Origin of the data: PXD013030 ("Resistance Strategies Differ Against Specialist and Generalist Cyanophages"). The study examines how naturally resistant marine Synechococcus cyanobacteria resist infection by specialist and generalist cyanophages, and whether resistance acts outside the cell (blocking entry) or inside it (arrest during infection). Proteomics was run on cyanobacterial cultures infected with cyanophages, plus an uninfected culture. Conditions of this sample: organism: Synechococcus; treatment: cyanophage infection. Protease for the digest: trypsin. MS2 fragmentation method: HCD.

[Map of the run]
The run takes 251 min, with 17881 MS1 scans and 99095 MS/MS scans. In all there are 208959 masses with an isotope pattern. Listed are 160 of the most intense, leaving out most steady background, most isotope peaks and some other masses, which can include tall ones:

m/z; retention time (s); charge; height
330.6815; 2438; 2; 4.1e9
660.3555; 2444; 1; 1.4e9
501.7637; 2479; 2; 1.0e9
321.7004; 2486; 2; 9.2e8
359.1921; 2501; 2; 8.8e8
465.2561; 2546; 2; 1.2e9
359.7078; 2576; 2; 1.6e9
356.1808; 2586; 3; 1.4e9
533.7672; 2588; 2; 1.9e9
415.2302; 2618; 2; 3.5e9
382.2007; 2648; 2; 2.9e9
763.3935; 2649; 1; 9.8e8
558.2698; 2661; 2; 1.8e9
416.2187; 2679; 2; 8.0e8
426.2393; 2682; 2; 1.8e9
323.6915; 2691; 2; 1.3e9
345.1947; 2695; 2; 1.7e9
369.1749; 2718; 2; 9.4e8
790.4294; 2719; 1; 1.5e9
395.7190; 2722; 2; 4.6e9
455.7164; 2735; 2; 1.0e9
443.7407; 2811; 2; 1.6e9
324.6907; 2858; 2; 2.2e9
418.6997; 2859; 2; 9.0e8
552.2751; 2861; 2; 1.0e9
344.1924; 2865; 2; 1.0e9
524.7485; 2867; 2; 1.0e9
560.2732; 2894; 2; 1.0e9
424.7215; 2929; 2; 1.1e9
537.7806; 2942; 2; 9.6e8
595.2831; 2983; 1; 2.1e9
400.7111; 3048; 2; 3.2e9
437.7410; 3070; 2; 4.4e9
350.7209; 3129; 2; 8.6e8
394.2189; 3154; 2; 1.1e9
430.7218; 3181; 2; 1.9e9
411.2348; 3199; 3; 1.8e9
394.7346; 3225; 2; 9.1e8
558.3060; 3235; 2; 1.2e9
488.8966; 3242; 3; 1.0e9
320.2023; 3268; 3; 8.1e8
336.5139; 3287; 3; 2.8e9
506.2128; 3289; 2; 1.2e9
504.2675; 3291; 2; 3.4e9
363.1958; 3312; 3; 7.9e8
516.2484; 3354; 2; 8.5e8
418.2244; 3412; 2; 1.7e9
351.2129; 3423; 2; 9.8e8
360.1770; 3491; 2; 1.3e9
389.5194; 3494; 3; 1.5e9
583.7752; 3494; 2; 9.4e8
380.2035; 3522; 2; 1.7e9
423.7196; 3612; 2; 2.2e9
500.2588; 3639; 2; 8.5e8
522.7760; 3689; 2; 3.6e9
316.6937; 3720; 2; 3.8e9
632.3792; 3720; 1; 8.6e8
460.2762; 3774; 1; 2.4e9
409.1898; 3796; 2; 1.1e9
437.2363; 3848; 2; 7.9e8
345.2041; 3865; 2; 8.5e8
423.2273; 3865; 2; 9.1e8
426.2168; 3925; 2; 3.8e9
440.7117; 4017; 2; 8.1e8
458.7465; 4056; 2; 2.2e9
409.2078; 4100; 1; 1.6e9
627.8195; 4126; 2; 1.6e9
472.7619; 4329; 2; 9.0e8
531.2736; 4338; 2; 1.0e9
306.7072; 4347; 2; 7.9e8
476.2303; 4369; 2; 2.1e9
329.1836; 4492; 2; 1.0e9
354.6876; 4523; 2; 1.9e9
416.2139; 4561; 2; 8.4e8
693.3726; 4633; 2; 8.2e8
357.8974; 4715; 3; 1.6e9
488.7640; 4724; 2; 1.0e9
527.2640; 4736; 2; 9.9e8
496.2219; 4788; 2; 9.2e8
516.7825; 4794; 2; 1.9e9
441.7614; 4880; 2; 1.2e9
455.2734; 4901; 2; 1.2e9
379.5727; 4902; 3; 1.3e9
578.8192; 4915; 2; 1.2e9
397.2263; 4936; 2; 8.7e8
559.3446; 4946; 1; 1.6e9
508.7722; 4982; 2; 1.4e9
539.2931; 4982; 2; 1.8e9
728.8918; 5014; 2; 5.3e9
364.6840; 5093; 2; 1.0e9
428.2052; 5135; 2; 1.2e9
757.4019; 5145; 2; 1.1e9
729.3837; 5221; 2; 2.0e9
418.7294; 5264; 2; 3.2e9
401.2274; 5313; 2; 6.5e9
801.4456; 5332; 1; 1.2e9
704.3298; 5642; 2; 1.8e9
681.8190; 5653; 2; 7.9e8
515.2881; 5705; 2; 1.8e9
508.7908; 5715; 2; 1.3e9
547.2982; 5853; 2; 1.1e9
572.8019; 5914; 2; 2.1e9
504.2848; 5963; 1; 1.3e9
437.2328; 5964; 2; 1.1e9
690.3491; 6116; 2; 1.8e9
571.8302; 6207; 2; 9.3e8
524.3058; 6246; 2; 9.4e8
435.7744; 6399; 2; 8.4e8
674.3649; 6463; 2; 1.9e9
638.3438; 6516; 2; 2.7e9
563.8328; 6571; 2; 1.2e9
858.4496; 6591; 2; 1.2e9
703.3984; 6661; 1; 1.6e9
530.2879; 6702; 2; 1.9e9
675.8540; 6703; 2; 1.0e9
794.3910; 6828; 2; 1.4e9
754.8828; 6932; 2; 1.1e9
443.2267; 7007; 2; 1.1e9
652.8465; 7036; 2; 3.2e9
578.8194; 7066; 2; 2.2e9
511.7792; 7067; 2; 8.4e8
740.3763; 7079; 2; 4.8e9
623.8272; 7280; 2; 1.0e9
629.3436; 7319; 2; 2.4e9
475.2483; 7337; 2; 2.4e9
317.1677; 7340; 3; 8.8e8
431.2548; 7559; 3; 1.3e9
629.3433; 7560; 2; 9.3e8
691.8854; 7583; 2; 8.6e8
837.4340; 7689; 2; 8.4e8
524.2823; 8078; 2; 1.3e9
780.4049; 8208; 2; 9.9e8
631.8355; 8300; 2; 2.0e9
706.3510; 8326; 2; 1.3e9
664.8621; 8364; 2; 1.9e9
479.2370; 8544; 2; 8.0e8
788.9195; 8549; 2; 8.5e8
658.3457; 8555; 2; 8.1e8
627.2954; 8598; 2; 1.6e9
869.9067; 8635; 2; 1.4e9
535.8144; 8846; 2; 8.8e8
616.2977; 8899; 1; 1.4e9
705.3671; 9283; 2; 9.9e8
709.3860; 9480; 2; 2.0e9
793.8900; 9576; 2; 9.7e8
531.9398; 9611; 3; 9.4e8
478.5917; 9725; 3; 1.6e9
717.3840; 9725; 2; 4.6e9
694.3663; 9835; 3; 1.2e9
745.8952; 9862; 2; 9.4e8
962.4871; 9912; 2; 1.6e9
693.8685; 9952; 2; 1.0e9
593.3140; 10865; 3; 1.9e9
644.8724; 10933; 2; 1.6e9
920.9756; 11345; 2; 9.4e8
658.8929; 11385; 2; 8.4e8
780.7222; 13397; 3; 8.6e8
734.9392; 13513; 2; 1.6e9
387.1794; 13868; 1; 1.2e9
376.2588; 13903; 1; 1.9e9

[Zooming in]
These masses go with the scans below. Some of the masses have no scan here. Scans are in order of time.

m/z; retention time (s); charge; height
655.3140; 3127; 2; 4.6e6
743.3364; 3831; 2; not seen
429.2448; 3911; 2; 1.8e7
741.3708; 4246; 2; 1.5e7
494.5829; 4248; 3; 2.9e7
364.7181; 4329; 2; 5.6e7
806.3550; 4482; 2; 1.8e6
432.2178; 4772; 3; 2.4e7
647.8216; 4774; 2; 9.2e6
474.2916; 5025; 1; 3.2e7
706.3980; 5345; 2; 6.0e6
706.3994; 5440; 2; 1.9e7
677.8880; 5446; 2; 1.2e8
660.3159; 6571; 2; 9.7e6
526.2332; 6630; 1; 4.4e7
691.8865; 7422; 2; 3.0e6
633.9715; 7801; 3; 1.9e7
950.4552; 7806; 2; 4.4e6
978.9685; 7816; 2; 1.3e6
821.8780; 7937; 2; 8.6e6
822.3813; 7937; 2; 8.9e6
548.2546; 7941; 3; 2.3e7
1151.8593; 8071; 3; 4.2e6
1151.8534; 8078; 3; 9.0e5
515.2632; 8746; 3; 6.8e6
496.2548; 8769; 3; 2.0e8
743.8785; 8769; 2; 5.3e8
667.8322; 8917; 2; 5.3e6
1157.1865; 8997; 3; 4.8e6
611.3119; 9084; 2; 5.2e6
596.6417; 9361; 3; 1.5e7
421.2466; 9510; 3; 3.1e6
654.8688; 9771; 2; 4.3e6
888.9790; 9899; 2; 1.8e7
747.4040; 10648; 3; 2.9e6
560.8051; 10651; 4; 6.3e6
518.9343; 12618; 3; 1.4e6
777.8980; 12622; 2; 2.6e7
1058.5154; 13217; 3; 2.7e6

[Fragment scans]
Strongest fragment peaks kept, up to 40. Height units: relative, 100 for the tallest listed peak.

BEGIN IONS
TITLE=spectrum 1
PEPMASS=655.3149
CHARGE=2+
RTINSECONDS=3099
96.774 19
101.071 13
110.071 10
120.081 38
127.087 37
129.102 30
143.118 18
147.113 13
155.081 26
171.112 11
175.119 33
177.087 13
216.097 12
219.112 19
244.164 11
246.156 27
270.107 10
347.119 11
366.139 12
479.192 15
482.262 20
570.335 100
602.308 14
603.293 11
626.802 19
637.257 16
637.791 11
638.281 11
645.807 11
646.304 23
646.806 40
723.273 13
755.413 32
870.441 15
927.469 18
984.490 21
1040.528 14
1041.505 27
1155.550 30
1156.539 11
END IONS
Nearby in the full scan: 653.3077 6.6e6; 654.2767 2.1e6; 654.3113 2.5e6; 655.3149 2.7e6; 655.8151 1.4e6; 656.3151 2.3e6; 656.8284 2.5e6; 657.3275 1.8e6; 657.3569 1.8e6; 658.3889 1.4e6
Assignments:
* 101.071 = imm Q
* 127.087 = a2
* 143.118 = int VA-CO
* 155.081 = b2
* 171.112 = int VA
* 175.119 = y1
* 246.156 = y2
* 366.139 = b5-NH3
* 570.335 = y5
* 626.802 = y13++
* 646.304 = precursor-H2O++
* 646.806 = precursor-NH3++
* 723.273 = b9-NH3
* 755.413 = y7
* 870.441 = y8
* 927.469 = y9
* 984.490 = y10
* 1041.505 = y11
* 1155.550 = y12
Candidates, best first:
#1 GPNGGGN[Deamidated]GQPQVAR: confident

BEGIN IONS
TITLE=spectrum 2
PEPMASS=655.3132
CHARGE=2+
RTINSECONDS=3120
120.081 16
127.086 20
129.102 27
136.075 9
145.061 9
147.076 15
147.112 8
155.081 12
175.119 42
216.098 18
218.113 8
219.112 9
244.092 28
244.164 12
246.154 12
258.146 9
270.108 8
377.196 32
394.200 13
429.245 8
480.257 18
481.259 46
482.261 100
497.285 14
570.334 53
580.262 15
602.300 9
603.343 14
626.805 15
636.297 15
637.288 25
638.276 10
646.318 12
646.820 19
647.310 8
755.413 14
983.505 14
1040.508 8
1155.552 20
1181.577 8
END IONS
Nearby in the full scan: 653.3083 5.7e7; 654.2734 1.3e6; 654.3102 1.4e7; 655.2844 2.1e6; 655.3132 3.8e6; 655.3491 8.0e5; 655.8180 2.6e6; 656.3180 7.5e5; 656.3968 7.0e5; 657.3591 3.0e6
The same precursor as scan 1 and at about the same time. A modification may sit on another residue here, which would move the fragments between the two sites. Shared peaks include that scan's b2, y1, y2, y5, y7, y12 and y13++.
Assignments:
* 127.086 = a2
* 155.081 = b2
* 175.119 = y1
* 246.154 = y2
* 270.108 = b3
* 570.334 = y5
* 626.805 = y13++
* 755.413 = y7
* 983.505 = y10
* 1155.552 = y12
Candidates, best first:
#1 GPN[Deamidated]GGGNGQPQVAR: confident

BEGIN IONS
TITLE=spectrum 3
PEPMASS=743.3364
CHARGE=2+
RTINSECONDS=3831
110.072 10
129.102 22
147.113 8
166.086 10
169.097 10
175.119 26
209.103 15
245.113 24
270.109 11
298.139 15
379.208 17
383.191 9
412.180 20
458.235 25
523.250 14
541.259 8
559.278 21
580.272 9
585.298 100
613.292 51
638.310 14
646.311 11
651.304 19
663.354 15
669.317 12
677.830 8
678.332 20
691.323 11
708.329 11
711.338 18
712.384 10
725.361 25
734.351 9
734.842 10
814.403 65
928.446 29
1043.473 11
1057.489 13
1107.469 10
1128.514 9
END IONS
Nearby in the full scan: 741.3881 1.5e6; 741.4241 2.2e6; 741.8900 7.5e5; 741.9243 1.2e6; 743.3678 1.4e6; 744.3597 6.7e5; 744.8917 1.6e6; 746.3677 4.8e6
Assignments:
* 110.072 = imm H
* 175.119 = y1
* 209.103 = b2
* 379.208 = b4
* 711.338 = precursor-CH4SO++
* 1043.473 = y10-CH4SO
* 1107.469 = y10
Candidates, best first:
#1 HAGLPDSAM[Oxidation]ESAQR: fairly confident

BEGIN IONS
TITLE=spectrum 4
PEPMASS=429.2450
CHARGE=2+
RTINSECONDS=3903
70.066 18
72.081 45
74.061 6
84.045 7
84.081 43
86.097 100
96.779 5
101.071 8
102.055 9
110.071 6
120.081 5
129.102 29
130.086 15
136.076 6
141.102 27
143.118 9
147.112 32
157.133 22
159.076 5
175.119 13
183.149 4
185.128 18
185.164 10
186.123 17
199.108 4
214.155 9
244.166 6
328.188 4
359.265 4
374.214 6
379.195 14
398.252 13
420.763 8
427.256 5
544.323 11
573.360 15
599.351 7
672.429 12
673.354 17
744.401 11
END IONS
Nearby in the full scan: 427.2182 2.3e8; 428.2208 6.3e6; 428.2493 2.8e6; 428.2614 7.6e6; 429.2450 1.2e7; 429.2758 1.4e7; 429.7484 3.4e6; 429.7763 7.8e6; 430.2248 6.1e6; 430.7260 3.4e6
Assignments:
* 84.045 = imm E-H2O
* 86.097 = imm L/I
* 101.071 = imm Q
* 102.055 = imm E
* 157.133 = a2
* 175.119 = y1
* 185.128 = b2
* 214.155 = a3
* 374.214 = y3
* 744.401 = y7
Candidates, best first:
#1 LAGEIAQR: fairly confident

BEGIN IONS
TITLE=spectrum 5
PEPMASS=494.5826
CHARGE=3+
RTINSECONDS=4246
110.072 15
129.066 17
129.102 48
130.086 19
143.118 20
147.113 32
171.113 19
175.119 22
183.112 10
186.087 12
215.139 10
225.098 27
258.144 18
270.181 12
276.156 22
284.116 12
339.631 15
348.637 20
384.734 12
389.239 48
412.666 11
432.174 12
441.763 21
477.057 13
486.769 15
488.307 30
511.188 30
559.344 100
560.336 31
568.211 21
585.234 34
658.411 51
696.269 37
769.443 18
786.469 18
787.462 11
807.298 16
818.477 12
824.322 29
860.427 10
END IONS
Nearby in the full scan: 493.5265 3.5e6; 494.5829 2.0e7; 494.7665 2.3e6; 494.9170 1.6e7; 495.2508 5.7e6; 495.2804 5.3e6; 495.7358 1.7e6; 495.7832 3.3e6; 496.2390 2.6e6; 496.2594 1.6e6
Assignments:
* 110.072 = imm H
* 129.102 = y1-H2O
* 130.086 = y1-NH3
* 143.118 = int VA-CO
* 147.113 = y1
* 171.113 = int VA
* 186.087 = int GQ
* 225.098 = b2
* 258.144 = y2-H2O
* 270.181 = int VAV
* 276.156 = y2
* 339.631 = b7-H2O++
* 348.637 = b7++
* 384.734 = y7-H2O++
* 389.239 = y3
* 412.666 = b8++
* 488.307 = y4
* 511.188 = b5
* 559.344 = y5
* 568.211 = b6
* 658.411 = y6
* 696.269 = b7
* 769.443 = y7-NH3
* 786.469 = y7
* 807.298 = b8-NH3
* 824.322 = b8
Candidates, best first:
#1 SHNGDGQQVAVLEK: confident

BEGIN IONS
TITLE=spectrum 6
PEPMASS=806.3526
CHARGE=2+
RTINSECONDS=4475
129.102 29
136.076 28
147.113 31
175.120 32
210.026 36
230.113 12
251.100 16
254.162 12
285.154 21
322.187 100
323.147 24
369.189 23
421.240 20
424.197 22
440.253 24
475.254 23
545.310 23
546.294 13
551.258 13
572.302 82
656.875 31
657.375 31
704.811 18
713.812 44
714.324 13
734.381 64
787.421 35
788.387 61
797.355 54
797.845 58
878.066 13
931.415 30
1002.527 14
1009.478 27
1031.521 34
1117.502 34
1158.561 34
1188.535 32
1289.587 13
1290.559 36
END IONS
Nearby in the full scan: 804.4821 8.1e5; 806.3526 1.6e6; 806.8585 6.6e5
Assignments:
* 175.120 = y1
* 322.187 = y2
* 323.147 = b3
* 424.197 = b4
* 551.258 = y5
* 704.811 = y12-H2O++
* 713.812 = y12++
* 797.355 = precursor-H2O++
* 797.845 = precursor-NH3++
* 931.415 = y8
* 1117.502 = y9
* 1188.535 = y10
* 1289.587 = y11
Candidates, best first:
#1 NAHTAWNHEGGDFR: confident

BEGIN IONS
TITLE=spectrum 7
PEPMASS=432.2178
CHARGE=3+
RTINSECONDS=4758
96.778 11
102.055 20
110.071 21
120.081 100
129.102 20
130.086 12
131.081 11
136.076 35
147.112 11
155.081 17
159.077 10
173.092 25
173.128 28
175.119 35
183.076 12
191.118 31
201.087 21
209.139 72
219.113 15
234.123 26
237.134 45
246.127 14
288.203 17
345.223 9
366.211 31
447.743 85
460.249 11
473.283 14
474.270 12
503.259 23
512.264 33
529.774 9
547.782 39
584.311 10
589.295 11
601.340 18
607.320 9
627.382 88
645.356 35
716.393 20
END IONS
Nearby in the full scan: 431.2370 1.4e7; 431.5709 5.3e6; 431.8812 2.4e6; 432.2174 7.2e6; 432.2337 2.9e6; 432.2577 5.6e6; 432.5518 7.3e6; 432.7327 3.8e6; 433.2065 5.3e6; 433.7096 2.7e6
Assignments:
* 102.055 = a1
* 136.076 = imm Y
* 173.092 = a2
* 175.119 = y1
* 183.076 = b2-H2O
* 201.087 = b2
* 366.211 = y6++
* 447.743 = y7++
* 503.259 = y8-H2O++
* 512.264 = y8++
* 547.782 = y9++
Candidates, best first:
#1 EAAEYASEIRR: confident

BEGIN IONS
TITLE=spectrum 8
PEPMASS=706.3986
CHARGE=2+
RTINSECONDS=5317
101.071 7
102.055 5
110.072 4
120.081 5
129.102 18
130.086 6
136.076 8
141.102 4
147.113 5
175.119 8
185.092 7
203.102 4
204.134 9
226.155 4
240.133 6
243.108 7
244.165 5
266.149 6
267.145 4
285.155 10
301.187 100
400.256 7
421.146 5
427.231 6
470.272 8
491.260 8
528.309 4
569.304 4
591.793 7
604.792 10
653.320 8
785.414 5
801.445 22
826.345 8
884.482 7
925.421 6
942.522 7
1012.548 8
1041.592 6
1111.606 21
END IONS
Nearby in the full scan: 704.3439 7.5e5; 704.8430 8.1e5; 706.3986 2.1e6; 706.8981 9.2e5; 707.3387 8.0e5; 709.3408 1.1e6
Assignments: none made
Candidates, best first: unknown

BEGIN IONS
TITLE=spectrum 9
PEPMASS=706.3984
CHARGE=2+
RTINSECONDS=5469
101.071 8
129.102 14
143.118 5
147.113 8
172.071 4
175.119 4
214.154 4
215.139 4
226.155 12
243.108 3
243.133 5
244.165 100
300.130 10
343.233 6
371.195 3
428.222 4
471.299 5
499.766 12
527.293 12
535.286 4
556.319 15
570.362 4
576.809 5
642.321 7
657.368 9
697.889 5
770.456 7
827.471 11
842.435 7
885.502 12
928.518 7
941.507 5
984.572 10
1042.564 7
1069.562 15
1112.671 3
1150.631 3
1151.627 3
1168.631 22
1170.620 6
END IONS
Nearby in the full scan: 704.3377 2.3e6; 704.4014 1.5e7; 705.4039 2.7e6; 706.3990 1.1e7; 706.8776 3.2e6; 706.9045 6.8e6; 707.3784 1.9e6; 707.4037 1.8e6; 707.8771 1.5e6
Assignments:
* 101.071 = imm Q
* 129.102 = y1-H2O
* 147.113 = y1
* 172.071 = b2
* 226.155 = y2-H2O
* 244.165 = y2
* 300.130 = b3
* 343.233 = y3
* 428.222 = b4
* 499.766 = b10++
* 527.293 = b5
* 535.286 = b11++
* 570.362 = y6
* 642.321 = b6
* 697.889 = precursor-NH3++
* 842.435 = b8
* 885.502 = y9
* 941.507 = b9
* 984.572 = y10
* 1069.562 = b11
* 1112.671 = y11
* 1168.631 = b12
Candidates, best first:
#1 [Carbamidomethyl]-GGQKVDTVVGAVPK: leaning

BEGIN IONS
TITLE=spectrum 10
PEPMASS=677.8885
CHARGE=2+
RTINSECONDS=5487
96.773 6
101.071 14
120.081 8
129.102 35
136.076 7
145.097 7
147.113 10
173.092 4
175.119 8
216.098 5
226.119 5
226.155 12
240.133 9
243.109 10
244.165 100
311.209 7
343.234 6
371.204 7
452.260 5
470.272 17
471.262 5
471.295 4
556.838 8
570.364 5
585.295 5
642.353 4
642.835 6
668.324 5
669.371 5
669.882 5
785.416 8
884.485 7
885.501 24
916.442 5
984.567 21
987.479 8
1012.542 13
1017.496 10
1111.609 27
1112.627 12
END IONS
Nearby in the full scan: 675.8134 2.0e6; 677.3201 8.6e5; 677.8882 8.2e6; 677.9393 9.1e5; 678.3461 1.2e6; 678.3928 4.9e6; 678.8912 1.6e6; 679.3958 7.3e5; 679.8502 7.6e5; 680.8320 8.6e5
Assignments:
* 101.071 = imm Q
* 129.102 = y1-H2O
* 147.113 = y1
* 226.155 = y2-H2O
* 243.109 = b3
* 244.165 = y2
* 343.234 = y3
* 371.204 = b4
* 452.260 = b5-H2O
* 470.272 = b5
* 471.295 = y5
* 556.838 = y11++
* 570.364 = y6
* 585.295 = b6
* 669.371 = precursor-NH3++
* 785.416 = b8
* 884.485 = b9
* 885.501 = y9
* 984.567 = y10
* 1012.542 = b11
* 1111.609 = b12
Candidates, best first:
#1 GGQKVDTVVGAVPK: confident

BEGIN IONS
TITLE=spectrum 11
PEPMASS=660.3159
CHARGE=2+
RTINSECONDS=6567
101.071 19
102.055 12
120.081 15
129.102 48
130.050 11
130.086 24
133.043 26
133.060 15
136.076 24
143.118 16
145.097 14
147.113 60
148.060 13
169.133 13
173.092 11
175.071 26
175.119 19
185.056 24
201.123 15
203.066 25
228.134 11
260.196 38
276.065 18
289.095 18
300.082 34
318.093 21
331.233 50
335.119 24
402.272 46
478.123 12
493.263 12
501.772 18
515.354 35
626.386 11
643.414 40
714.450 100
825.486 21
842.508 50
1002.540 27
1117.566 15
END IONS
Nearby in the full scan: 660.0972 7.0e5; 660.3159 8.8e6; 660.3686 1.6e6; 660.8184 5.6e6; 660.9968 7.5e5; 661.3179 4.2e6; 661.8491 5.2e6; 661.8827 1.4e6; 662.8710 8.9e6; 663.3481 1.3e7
Assignments:
* 101.071 = imm Q
* 129.102 = y1-H2O
* 130.086 = y1-NH3
* 133.043 = imm C(cam)
* 147.113 = y1
* 175.071 = a2
* 185.056 = b2-H2O
* 203.066 = b2
* 260.196 = y2
* 276.065 = int DC[Carbamidomethyl]
* 289.095 = int C[Carbamidomethyl]Q
* 300.082 = b3-H2O
* 318.093 = b3
* 331.233 = y3
* 402.272 = y4
* 478.123 = b4
* 493.263 = y9-NH3++
* 501.772 = y9++
* 515.354 = y5
* 626.386 = y6-NH3
* 643.414 = y6
* 714.450 = y7
* 825.486 = y8-NH3
* 842.508 = y8
* 1002.540 = y9
* 1117.566 = y10
Candidates, best first:
#1 DSDC[Carbamidomethyl]QAQLAALK: confident

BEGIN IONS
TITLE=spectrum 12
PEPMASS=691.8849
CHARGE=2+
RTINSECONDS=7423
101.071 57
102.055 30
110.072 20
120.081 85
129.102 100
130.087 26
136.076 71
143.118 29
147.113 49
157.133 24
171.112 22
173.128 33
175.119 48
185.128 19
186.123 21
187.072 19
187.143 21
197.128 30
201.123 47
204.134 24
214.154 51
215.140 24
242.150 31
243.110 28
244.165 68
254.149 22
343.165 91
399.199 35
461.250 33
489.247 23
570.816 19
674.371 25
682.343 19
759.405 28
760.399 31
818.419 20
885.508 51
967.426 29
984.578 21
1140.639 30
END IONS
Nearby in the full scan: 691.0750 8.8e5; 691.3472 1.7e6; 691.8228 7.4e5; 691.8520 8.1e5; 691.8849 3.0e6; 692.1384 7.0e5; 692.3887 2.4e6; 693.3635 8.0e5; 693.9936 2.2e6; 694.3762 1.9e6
Assignments:
* 101.071 = imm Q
* 129.102 = y1-H2O
* 130.087 = y1-NH3
* 147.113 = y1
* 243.110 = b3
* 244.165 = y2
* 399.199 = b4
* 885.508 = y9
* 984.578 = y10
Candidates, best first:
#1 GGQK[Formyl]VDTVVGAVPK: tentative

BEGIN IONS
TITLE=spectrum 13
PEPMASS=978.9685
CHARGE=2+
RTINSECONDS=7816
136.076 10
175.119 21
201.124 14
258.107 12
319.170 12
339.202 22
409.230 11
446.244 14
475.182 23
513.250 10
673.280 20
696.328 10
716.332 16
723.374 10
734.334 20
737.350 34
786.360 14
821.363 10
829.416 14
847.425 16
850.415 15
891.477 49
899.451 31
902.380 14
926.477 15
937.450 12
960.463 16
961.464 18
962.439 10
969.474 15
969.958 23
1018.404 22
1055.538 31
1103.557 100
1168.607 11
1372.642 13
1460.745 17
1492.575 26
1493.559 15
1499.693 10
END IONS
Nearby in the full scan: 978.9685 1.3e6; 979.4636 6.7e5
Assignments:
* 175.119 = y1
* 258.107 = b2
* 319.170 = y3
* 513.250 = y5
* 673.280 = y6
* 786.360 = y7
* 850.415 = y16++
* 899.451 = y8
* 902.380 = b8
* 969.958 = precursor-H2O++
* 1055.538 = y10
* 1168.607 = y11
Candidates, best first:
#1 [Carbamidomethyl]-AESSNDQLGVLIC[Carbamidomethyl]GHGSR: tentative
#2 AE[Carbamidomethyl]SSNDQLGVLIC[Carbamidomethyl]GHGSR: doubtful

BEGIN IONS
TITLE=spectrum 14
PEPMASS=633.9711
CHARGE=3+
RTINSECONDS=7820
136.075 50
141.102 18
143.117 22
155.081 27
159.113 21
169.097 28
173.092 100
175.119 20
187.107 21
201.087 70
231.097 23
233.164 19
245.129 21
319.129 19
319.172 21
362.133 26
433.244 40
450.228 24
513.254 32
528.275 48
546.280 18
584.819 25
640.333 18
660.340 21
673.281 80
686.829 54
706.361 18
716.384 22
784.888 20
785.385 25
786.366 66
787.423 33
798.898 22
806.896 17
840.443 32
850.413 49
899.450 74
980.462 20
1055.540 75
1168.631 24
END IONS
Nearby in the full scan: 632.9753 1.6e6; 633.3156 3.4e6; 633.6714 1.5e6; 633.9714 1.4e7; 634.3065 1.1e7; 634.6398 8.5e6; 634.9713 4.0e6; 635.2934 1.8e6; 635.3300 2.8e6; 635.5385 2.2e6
Assignments:
* 173.092 = a2
* 175.119 = y1
* 201.087 = b2
* 319.172 = y3
* 450.228 = y8++
* 513.254 = y5
* 528.275 = y10++
* 584.819 = y11++
* 640.333 = y12-NH3++
* 673.281 = y6
* 706.361 = y13++
* 786.366 = y7
* 806.896 = y15++
* 850.413 = y16++
* 899.450 = y8
* 1055.540 = y10
* 1168.631 = y11
Candidates, best first:
#1 AESSNDQLGVLIC[Carbamidomethyl]GHGSR: confident

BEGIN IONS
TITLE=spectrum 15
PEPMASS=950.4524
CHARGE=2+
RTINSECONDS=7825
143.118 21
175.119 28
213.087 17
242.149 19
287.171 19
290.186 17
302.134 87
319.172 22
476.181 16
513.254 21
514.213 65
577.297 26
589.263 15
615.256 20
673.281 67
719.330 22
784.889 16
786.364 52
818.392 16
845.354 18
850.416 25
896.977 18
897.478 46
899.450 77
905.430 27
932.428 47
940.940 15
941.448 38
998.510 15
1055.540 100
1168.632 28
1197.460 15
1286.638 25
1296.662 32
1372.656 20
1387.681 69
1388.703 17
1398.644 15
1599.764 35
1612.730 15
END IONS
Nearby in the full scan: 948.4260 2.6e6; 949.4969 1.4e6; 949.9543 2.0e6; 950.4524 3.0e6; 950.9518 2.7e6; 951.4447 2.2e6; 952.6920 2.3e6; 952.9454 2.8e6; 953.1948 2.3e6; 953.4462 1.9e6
Same neutral mass as scan 14, in a different charge state and at about the same time. Shared peaks include scan 14's y3, y5, y6, y7, y8, y10, y11 and y16++.
Assignments:
* 175.119 = y1
* 242.149 = int QL
* 319.172 = y3
* 513.254 = y5
* 673.281 = y6
* 786.364 = y7
* 845.354 = b8
* 850.416 = y16++
* 899.450 = y8
* 941.448 = precursor-H2O++
* 998.510 = y9
* 1055.540 = y10
* 1168.632 = y11
* 1296.662 = y12
Candidates, best first:
#1 AESSNDQLGVLIC[Carbamidomethyl]GHGSR: confident

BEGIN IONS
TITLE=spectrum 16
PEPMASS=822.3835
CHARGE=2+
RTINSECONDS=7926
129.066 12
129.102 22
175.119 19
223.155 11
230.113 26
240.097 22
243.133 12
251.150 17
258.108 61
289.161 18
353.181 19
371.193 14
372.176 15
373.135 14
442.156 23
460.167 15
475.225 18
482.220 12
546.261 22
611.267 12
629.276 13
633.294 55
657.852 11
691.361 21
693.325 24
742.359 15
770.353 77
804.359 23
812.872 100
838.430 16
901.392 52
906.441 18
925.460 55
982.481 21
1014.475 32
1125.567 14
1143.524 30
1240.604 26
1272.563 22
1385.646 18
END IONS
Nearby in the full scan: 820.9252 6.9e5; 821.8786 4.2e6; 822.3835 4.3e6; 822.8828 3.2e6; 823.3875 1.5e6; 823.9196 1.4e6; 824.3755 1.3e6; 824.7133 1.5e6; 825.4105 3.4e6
Assignments:
* 129.066 = int AG
* 175.119 = y1
* 230.113 = a2
* 240.097 = b2-H2O
* 243.133 = int LE
* 258.108 = b2
* 289.161 = y3
* 353.181 = b3-H2O
* 371.193 = b3
* 372.176 = int LEE
* 475.225 = y5
* 482.220 = b4-H2O
* 546.261 = y6
* 611.267 = b5-H2O
* 629.276 = b5
* 633.294 = y7
* 693.325 = y13++
* 742.359 = b6
* 770.353 = y8
* 812.872 = precursor-H2O++
* 901.392 = y9
* 1014.475 = y10
* 1143.524 = y11
* 1272.563 = y12
* 1385.646 = y13
Candidates, best first:
#1 EQLEELMHSAGEGGR as its M+1 isotope: confident

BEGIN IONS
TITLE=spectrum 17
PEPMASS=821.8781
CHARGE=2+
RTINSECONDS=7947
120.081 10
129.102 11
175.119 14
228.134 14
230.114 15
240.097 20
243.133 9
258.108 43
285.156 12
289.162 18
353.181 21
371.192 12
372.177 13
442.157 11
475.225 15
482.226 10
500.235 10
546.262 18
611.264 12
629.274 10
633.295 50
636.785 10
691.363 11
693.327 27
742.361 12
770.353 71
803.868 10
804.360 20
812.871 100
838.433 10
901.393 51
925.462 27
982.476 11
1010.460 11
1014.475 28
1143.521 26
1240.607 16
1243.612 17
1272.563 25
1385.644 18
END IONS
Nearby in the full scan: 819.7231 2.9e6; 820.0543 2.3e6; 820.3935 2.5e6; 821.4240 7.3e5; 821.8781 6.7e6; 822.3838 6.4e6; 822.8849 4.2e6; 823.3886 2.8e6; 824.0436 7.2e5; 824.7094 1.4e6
Assignments:
* 175.119 = y1
* 230.114 = a2
* 240.097 = b2-H2O
* 243.133 = int LE
* 258.108 = b2
* 289.162 = y3
* 353.181 = b3-H2O
* 371.192 = b3
* 372.177 = int LEE
* 475.225 = y5
* 482.226 = b4-H2O
* 500.235 = b4
* 546.262 = y6
* 611.264 = b5-H2O
* 629.274 = b5
* 633.295 = y7
* 636.785 = y12++
* 693.327 = y13++
* 742.361 = b6
* 770.353 = y8
* 812.871 = precursor-H2O++
* 901.393 = y9
* 1010.460 = b8
* 1014.475 = y10
* 1143.521 = y11
* 1272.563 = y12
* 1385.644 = y13
Candidates, best first:
#1 EQLEELMHSAGEGGR: confident

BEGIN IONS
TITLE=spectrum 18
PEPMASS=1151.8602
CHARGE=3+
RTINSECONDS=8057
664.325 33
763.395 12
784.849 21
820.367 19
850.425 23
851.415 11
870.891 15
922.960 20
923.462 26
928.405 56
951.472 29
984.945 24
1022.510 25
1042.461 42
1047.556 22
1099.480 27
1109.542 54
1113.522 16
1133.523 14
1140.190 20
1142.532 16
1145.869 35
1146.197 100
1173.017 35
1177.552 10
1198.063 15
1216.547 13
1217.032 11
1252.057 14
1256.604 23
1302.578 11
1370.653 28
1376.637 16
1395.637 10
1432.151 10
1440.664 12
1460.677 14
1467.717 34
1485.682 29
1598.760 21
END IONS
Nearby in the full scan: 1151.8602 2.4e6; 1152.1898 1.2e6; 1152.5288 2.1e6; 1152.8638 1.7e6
Assignments:
* 664.325 = y6
* 763.395 = y7
* 784.849 = b14++
* 820.367 = b15++
* 850.425 = y8
* 870.891 = b16++
* 928.405 = b17++
* 951.472 = y9
* 984.945 = b18++
* 1022.510 = y10
* 1042.461 = b19++
* 1099.480 = b20++
* 1109.542 = y11
* 1113.522 = y31+++
* 1173.017 = b21++
* 1198.063 = y22++
* 1252.057 = b23++
* 1256.604 = y12
* 1302.578 = b24++
* 1370.653 = y13
* 1376.637 = y25++
* 1395.637 = b26++
* 1432.151 = y26-NH3++
* 1440.664 = y26++
* 1485.682 = y14
* 1598.760 = y15
Candidates, best first:
#1 DTGNSVQLEDRHTDATDIDNFSATSVTNNSTK: confident

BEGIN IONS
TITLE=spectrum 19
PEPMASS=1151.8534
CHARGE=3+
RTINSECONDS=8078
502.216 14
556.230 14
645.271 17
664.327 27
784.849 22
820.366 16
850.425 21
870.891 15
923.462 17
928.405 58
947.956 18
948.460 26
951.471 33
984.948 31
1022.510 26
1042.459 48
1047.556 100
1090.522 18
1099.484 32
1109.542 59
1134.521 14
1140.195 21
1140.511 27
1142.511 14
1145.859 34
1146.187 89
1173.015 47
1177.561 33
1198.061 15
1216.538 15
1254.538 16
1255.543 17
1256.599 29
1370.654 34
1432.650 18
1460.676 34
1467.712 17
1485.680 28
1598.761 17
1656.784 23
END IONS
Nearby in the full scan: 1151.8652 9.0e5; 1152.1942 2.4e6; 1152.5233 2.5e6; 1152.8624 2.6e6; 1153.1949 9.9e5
The same precursor as scan 18 and at about the same time. Shared peaks include scan 18's y9, y10, y11, y12, y13, y14, y15 and y22++.
Assignments:
* 556.230 = b6-H2O
* 664.327 = y6
* 784.849 = b14++
* 820.366 = b15++
* 850.425 = y8
* 870.891 = b16++
* 928.405 = b17++
* 951.471 = y9
* 984.948 = b18++
* 1022.510 = y10
* 1042.459 = b19++
* 1099.484 = b20++
* 1109.542 = y11
* 1145.859 = precursor-H2O+++
* 1146.187 = precursor-NH3+++
* 1173.015 = b21++
* 1198.061 = y22++
* 1216.538 = b22++
* 1256.599 = y12
* 1370.654 = y13
* 1485.680 = y14
* 1598.761 = y15
Candidates, best first:
#1 DTGNSVQLEDRHTDATDIDNFSATSVTNNSTK: fairly confident

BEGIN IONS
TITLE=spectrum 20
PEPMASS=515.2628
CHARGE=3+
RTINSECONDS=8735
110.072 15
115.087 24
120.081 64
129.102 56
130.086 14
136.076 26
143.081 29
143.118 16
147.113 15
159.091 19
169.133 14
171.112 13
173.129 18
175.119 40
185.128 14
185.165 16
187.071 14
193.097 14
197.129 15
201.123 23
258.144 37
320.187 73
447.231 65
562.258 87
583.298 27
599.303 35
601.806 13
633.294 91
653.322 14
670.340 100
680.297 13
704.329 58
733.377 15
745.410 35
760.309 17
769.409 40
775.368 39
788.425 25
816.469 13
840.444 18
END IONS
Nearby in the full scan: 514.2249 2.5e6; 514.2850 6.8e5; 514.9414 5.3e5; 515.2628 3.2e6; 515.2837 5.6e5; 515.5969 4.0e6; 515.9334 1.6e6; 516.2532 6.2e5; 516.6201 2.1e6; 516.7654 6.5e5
Assignments:
* 115.087 = int AA-CO
* 143.081 = int AA
* 143.118 = int AV-CO
* 171.112 = int AV
* 175.119 = y1
* 187.071 = int AD
* 447.231 = y4
* 562.258 = y5
* 599.303 = b5
* 633.294 = y6
* 670.340 = b6
* 704.329 = y7
* 769.409 = b7
* 775.368 = y8
* 840.444 = b8
Candidates, best first:
#1 [Carbamidomethyl]-TPLTEAVAAADSQGR: tentative
#2 TPLTE[Carbamidomethyl]AVAAADSQGR: doubtful

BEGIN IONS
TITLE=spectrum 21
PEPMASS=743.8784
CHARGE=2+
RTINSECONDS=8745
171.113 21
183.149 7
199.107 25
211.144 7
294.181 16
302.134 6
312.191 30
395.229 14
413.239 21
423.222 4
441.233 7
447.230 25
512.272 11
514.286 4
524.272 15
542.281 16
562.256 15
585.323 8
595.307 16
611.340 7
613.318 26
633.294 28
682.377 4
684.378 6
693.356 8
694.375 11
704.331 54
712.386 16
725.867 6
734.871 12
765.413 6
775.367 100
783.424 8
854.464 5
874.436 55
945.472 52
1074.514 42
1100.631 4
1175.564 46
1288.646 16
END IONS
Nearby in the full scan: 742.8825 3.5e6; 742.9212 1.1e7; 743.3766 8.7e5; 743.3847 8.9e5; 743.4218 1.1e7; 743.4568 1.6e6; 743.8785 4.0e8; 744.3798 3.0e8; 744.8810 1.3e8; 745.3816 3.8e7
Assignments:
* 171.113 = a2
* 183.149 = int PL-CO
* 199.107 = b2
* 211.144 = int PL
* 294.181 = b3-H2O
* 302.134 = int TEA
* 312.191 = b3
* 395.229 = b4-H2O
* 413.239 = b4
* 441.233 = int PLTE
* 447.230 = y4
* 512.272 = int PLTEA
* 514.286 = a5
* 524.272 = b5-H2O
* 542.281 = b5
* 562.256 = y5
* 585.323 = a6
* 595.307 = b6-H2O
* 611.340 = int PLTEAV
* 613.318 = b6
* 633.294 = y6
* 693.356 = y14++
* 694.375 = b7-H2O
* 704.331 = y7
* 712.386 = b7
* 734.871 = precursor-H2O++
* 765.413 = b8-H2O
* 775.367 = y8
* 783.424 = b8
* 854.464 = b9
* 874.436 = y9
* 945.472 = y10
* 1074.514 = y11
* 1175.564 = y12
* 1288.646 = y13
Candidates, best first:
#1 TPLTEAVAAADSQGR: confident

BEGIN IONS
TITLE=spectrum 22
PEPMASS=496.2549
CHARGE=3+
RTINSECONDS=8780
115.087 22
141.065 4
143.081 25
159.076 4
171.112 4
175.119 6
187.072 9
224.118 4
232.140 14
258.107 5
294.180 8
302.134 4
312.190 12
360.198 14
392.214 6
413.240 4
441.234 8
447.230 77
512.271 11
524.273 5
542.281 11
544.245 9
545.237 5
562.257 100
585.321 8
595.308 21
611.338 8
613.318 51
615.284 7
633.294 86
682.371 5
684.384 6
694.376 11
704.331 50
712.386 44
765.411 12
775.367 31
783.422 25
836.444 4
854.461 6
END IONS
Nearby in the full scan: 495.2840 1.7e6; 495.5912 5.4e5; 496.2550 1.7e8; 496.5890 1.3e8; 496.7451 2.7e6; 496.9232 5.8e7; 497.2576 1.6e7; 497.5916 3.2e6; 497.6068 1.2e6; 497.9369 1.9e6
The same neutral mass as scan 21, in a different charge state. Shared peaks include that scan's b7, b8, b9, y4, y5, y6, y7 and y8.
Assignments:
* 115.087 = int AA-CO
* 143.081 = int AA
* 159.076 = int AD-CO
* 171.112 = a2
* 175.119 = y1
* 187.072 = int AD
* 224.118 = y4++
* 232.140 = y2
* 258.107 = int AAD
* 294.180 = b3-H2O
* 302.134 = int TEA
* 312.190 = b3
* 360.198 = y3
* 413.240 = b4
* 441.234 = int PLTE
* 447.230 = y4
* 512.271 = int PLTEA
* 524.273 = b5-H2O
* 542.281 = b5
* 544.245 = y5-H2O
* 562.257 = y5
* 585.321 = a6
* 595.308 = b6-H2O
* 611.338 = int PLTEAV
* 613.318 = b6
* 615.284 = y6-H2O
* 633.294 = y6
* 694.376 = b7-H2O
* 704.331 = y7
* 712.386 = b7
* 765.411 = b8-H2O
* 775.367 = y8
* 783.422 = b8
* 836.444 = b9-H2O
* 854.461 = b9
Candidates, best first:
#1 TPLTEAVAAADSQGR: confident

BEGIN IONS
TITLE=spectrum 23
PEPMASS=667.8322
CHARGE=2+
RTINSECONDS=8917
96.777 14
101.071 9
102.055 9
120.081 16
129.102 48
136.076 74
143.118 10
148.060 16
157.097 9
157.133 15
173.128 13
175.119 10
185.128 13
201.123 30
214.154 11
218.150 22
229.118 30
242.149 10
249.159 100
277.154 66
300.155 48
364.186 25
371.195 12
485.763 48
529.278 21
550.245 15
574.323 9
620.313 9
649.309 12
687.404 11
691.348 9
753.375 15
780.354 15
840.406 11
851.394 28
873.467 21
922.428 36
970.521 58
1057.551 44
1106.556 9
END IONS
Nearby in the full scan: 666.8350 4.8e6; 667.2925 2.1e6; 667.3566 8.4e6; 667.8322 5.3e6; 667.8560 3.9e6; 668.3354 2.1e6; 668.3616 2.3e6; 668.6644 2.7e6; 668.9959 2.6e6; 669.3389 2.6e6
Assignments:
* 129.102 = y1-H2O
* 201.123 = a2
* 229.118 = b2
* 300.155 = b3
* 371.195 = int DALA
* 550.245 = y5
* 649.309 = y6
* 780.354 = y7
* 851.394 = y8
* 922.428 = y9
* 1106.556 = y11
Candidates, best first:
#1 IDALAAMVSDSNK: confident

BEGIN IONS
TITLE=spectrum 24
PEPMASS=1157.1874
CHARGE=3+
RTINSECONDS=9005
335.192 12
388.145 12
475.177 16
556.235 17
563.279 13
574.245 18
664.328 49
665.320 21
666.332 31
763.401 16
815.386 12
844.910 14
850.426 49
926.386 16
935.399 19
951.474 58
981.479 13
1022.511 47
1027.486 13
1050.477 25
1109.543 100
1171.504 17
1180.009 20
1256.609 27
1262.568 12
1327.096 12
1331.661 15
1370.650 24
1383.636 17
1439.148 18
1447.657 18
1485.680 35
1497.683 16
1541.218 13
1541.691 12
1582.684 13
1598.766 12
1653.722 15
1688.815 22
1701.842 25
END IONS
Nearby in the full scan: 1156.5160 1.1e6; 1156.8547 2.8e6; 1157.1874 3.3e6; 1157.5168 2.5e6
Relative to scan 18, this peptide measures about 15.98 Da heavier. The peaks in common include scan 18's y8, y9, y10, y11, y12, y13, y14 and y15.
Assignments:
* 335.192 = y3
* 388.145 = b4
* 475.177 = b5
* 556.235 = b6-H2O
* 563.279 = y5
* 574.245 = b6
* 664.328 = y6
* 763.401 = y7
* 815.386 = b8
* 850.426 = y8
* 951.474 = y9
* 1022.511 = y10
* 1109.543 = y11
* 1256.609 = y12
* 1370.650 = y13
* 1485.680 = y14
* 1598.766 = y15
* 1653.722 = b31-NH3++
Candidates, best first:
#1 DTGNSVQLEDRH[Oxidation]TDATDIDNFSATSVTNNSTK: leaning

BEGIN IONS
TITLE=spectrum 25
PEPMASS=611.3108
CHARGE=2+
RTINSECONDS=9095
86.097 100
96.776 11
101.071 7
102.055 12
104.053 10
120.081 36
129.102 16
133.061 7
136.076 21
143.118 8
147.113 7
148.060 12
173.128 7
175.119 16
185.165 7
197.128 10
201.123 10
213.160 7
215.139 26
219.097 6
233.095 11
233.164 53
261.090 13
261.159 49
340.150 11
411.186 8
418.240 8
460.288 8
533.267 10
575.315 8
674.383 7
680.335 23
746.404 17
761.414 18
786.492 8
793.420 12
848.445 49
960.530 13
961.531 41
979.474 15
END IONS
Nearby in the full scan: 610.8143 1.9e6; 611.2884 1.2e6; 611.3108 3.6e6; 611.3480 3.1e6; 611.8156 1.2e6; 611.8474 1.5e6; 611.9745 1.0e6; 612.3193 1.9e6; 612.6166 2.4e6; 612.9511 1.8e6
Assignments:
* 86.097 = imm L/I
* 102.055 = a1
* 120.081 = imm F
* 175.119 = y1
* 215.139 = a2
* 340.150 = b3-H2O
* 411.186 = b4-H2O
* 418.240 = y4
* 533.267 = y5
* 680.335 = y6
* 793.420 = y7
* 979.474 = y9
Candidates, best first:
#1 EIDALFDTAAR: confident

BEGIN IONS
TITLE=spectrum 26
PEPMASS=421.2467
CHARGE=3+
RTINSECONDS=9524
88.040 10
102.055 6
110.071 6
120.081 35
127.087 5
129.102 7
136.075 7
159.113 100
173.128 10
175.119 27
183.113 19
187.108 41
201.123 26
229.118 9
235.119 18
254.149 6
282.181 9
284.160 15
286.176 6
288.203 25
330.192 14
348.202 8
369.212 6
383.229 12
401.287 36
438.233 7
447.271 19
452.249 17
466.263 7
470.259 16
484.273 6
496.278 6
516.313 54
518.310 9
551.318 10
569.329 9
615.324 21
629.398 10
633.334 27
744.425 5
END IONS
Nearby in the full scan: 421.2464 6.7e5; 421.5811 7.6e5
Assignments:
* 88.040 = imm D
* 110.071 = imm H
* 175.119 = y1
* 201.123 = int DL-CO
* 229.118 = int DL
* 235.119 = b2
* 288.203 = y2
* 330.192 = b3-H2O
* 348.202 = b3
* 401.287 = y3
* 447.271 = b4
* 496.278 = int PLVAD
* 516.313 = y4
* 518.310 = b5
* 615.324 = b6-H2O
* 629.398 = y5
* 633.334 = b6
* 744.425 = y6
Candidates, best first:
#1 HPLVADLDLIR: confident

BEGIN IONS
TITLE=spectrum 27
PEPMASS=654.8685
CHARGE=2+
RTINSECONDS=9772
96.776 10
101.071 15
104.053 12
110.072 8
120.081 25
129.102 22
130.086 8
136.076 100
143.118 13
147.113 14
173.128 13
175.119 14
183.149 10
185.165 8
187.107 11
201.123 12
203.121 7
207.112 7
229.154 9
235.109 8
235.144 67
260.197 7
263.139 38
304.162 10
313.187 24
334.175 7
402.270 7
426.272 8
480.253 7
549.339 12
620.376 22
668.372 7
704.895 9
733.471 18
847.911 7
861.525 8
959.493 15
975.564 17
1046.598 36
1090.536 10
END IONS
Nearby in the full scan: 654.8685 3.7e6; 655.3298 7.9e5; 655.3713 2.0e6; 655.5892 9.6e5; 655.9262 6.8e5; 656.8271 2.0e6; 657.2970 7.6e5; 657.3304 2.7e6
Assignments:
* 101.071 = imm Q
* 120.081 = imm F
* 129.102 = y1-H2O
* 130.086 = y1-NH3
* 136.076 = imm Y
* 147.113 = y1
* 207.112 = int YA-CO
* 235.109 = int YA
* 235.144 = a2
* 260.197 = y2
* 263.139 = b2
* 313.187 = int QLA
* 334.175 = b3
* 402.270 = y4
* 549.339 = y5
* 620.376 = y6
* 861.525 = y8
* 975.564 = y9
* 1046.598 = y10
Candidates, best first:
#1 VYANQLAFAALK: confident

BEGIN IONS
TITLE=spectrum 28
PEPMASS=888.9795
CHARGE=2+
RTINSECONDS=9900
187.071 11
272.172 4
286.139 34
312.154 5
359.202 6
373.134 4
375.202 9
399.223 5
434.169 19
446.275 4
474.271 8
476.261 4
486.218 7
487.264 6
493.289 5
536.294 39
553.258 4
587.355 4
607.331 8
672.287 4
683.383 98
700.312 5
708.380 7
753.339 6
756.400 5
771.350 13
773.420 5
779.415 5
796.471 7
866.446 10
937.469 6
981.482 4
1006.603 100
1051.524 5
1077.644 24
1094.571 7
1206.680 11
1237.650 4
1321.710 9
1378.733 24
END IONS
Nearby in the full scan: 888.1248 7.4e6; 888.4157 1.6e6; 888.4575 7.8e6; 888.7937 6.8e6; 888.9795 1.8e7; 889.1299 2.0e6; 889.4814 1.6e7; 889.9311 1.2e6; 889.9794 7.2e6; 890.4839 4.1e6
Assignments:
* 187.071 = b2
* 272.172 = y2
* 286.139 = b3
* 359.202 = y3
* 373.134 = int GDEA
* 399.223 = b4
* 446.275 = y9-H2O++
* 487.264 = y5
* 553.258 = b6-H2O
* 683.383 = y7
* 700.312 = b7
* 753.339 = b8-H2O
* 771.350 = b8
* 796.471 = y8
* 981.482 = b10
* 1006.603 = y10
* 1077.644 = y11
* 1094.571 = b11
* 1206.680 = y12
* 1321.710 = y13
* 1378.733 = y14
Candidates, best first:
#1 GEVLGDEAPLIPVGASPR: confident

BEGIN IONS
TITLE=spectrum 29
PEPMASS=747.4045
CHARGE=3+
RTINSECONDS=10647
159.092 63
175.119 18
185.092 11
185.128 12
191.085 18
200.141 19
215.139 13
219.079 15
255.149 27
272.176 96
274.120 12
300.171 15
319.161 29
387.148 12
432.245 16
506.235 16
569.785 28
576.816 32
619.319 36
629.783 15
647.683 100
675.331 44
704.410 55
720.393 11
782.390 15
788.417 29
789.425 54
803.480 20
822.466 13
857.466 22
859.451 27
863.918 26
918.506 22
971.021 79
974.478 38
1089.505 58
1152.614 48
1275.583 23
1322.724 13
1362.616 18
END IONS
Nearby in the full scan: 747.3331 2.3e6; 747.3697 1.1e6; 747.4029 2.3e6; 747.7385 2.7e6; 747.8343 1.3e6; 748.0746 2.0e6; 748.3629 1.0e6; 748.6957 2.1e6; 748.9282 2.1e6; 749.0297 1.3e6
Assignments:
* 159.092 = imm W
* 175.119 = y1
* 272.176 = a2
* 300.171 = b2
* 506.235 = int PAEHA
* 576.816 = y10++
* 619.319 = int PAEHAI
* 647.683 = y18+++
* 704.410 = y6
* 803.480 = y7
* 918.506 = y8
* 971.021 = y18++
* 1152.614 = y10
Candidates, best first:
#1 WIPAEHAIGIPHDVPVLGYR: fairly confident

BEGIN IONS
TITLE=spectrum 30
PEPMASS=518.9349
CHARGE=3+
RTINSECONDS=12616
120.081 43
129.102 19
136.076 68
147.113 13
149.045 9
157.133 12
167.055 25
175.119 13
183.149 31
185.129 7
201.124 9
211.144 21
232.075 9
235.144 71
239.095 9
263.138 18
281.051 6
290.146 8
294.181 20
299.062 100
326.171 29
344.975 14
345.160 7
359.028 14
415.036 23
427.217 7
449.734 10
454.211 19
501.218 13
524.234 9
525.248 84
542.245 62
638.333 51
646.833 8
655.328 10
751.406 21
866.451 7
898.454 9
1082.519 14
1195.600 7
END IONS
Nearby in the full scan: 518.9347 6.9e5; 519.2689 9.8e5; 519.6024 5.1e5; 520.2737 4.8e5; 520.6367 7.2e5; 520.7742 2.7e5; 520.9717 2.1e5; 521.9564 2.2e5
Assignments:
* 120.081 = imm F
* 129.102 = y1-H2O
* 136.076 = imm Y
* 147.113 = y1
* 157.133 = int LA-CO
* 183.149 = int PL-CO
* 185.129 = int LA
* 211.144 = int PL
* 232.075 = int AC[Carbamidomethyl]
* 235.144 = a2
* 263.138 = b2
* 294.181 = y2
* 326.171 = int PLD
* 345.160 = int LAC[Carbamidomethyl]
* 427.217 = int PLDT
* 454.211 = y3
* 525.248 = y4
* 542.245 = int PLDTD
* 638.333 = y5
* 646.833 = y11++
* 655.328 = int PLDTDL
* 866.451 = y7
* 1082.519 = y9
* 1195.600 = y10
Candidates, best first:
#1 YVPLDTDLLAC[Carbamidomethyl]FK: confident

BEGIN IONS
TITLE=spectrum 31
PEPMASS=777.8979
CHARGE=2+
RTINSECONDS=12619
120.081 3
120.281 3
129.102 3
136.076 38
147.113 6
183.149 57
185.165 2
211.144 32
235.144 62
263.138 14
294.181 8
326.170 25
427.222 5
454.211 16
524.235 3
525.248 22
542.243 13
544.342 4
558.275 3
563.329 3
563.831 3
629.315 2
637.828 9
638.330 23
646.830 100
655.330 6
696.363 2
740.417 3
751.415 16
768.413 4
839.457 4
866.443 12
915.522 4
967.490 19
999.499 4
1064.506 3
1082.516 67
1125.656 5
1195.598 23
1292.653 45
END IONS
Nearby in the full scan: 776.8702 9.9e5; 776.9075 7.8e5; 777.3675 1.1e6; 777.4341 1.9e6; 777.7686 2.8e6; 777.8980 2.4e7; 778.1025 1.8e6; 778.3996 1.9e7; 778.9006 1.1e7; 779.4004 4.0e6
The same neutral mass as scan 30, in a different charge state and at about the same time. Recurring here: that scan's y2, y3, y4, y5, y7, y9, y10 and y11++.
Assignments:
* 120.081 = imm F
* 129.102 = y1-H2O
* 136.076 = imm Y
* 147.113 = y1
* 183.149 = int PL-CO
* 211.144 = int PL
* 235.144 = a2
* 263.138 = b2
* 294.181 = y2
* 326.170 = int PLD
* 454.211 = y3
* 525.248 = y4
* 542.243 = int PLDTD
* 637.828 = y11-H2O++
* 638.330 = y5
* 646.830 = y11++
* 655.330 = int PLDTDL
* 696.363 = y12++
* 751.415 = y6
* 866.443 = y7
* 967.490 = y8
* 1064.506 = y9-H2O
* 1082.516 = y9
* 1195.598 = y10
* 1292.653 = y11
Candidates, best first:
#1 YVPLDTDLLAC[Carbamidomethyl]FK: confident

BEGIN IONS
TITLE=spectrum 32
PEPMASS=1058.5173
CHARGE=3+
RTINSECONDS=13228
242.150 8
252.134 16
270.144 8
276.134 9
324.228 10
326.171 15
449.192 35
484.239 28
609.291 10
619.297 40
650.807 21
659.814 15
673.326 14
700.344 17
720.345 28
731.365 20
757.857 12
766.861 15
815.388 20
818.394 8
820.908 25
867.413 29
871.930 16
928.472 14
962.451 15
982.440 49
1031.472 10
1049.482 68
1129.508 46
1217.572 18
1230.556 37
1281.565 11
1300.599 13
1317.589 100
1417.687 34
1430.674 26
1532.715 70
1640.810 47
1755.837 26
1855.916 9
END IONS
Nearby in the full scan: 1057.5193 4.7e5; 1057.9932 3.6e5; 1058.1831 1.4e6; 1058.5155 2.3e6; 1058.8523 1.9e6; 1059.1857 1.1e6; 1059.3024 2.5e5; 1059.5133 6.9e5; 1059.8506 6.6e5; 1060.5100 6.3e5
Assignments:
* 252.134 = int PAT-H2O
* 270.144 = int PAT
* 324.228 = int PLL
* 326.171 = int DPL
* 449.192 = y3
* 484.239 = int PATVD
* 609.291 = b12++
* 619.297 = y5
* 650.807 = b13-H2O++
* 659.814 = b13++
* 700.344 = b14-H2O++
* 720.345 = y6
* 731.365 = b6
* 757.857 = b15-H2O++
* 766.861 = b15++
* 815.388 = b16++
* 818.394 = b7
* 820.908 = y14++
* 867.413 = y7
* 871.930 = b17++
* 928.472 = b18++
* 962.451 = b9
* 982.440 = y8
* 1031.472 = b10-H2O
* 1049.482 = b10
* 1129.508 = y9
* 1217.572 = b12
* 1230.556 = y10
* 1300.599 = b13-H2O
* 1317.589 = y11
* 1417.687 = b14
* 1430.674 = y12
* 1532.715 = b15
* 1640.810 = y14
* 1755.837 = y15
Candidates, best first:
#1 RPC[Carbamidomethyl]FAVSGSSPATVDPLLSTFDFTGIC[Carbamidomethyl]NR as its M+1 isotope: confident

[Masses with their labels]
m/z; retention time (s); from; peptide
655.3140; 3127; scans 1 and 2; GPN[Deamidated]GGGNGQPQVAR
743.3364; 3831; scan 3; HAGLPDSAM[Oxidation]ESAQR
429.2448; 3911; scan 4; LAGEIAQR
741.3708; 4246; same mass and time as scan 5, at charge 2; SHNGDGQQVAVLEK
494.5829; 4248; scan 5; SHNGDGQQVAVLEK
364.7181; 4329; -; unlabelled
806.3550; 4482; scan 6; NAHTAWNHEGGDFR
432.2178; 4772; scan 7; EAAEYASEIRR
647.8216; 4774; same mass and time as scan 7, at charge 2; EAAEYASEIRR
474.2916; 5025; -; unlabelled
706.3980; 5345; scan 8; unlabelled
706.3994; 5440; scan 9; [Carbamidomethyl]-GGQKVDTVVGAVPK (uncertain)
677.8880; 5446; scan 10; GGQKVDTVVGAVPK
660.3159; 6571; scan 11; DSDC[Carbamidomethyl]QAQLAALK
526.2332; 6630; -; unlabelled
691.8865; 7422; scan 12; GGQK[Formyl]VDTVVGAVPK (only a guess)
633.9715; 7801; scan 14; AESSNDQLGVLIC[Carbamidomethyl]GHGSR
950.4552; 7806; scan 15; AESSNDQLGVLIC[Carbamidomethyl]GHGSR
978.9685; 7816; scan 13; [Carbamidomethyl]-AESSNDQLGVLIC[Carbamidomethyl]GHGSR (uncertain)
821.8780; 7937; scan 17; EQLEELMHSAGEGGR
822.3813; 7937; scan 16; EQLEELMHSAGEGGR as its M+1 isotope
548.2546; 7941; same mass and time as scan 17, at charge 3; EQLEELMHSAGEGGR
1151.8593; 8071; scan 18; DTGNSVQLEDRHTDATDIDNFSATSVTNNSTK
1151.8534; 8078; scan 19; DTGNSVQLEDRHTDATDIDNFSATSVTNNSTK
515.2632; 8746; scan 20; [Carbamidomethyl]-TPLTEAVAAADSQGR (uncertain)
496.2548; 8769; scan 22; TPLTEAVAAADSQGR
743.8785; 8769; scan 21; TPLTEAVAAADSQGR
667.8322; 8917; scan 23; IDALAAMVSDSNK
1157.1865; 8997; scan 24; DTGNSVQLEDRH[Oxidation]TDATDIDNFSATSVTNNSTK (uncertain)
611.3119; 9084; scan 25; EIDALFDTAAR
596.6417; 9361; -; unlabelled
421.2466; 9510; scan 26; HPLVADLDLIR
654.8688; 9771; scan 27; VYANQLAFAALK
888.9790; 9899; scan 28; GEVLGDEAPLIPVGASPR
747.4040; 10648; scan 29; WIPAEHAIGIPHDVPVLGYR
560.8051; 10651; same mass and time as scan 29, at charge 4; WIPAEHAIGIPHDVPVLGYR
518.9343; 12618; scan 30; YVPLDTDLLAC[Carbamidomethyl]FK
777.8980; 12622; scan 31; YVPLDTDLLAC[Carbamidomethyl]FK
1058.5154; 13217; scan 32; RPC[Carbamidomethyl]FAVSGSSPATVDPLLSTFDFTGIC[Carbamidomethyl]NR as its M+1 isotope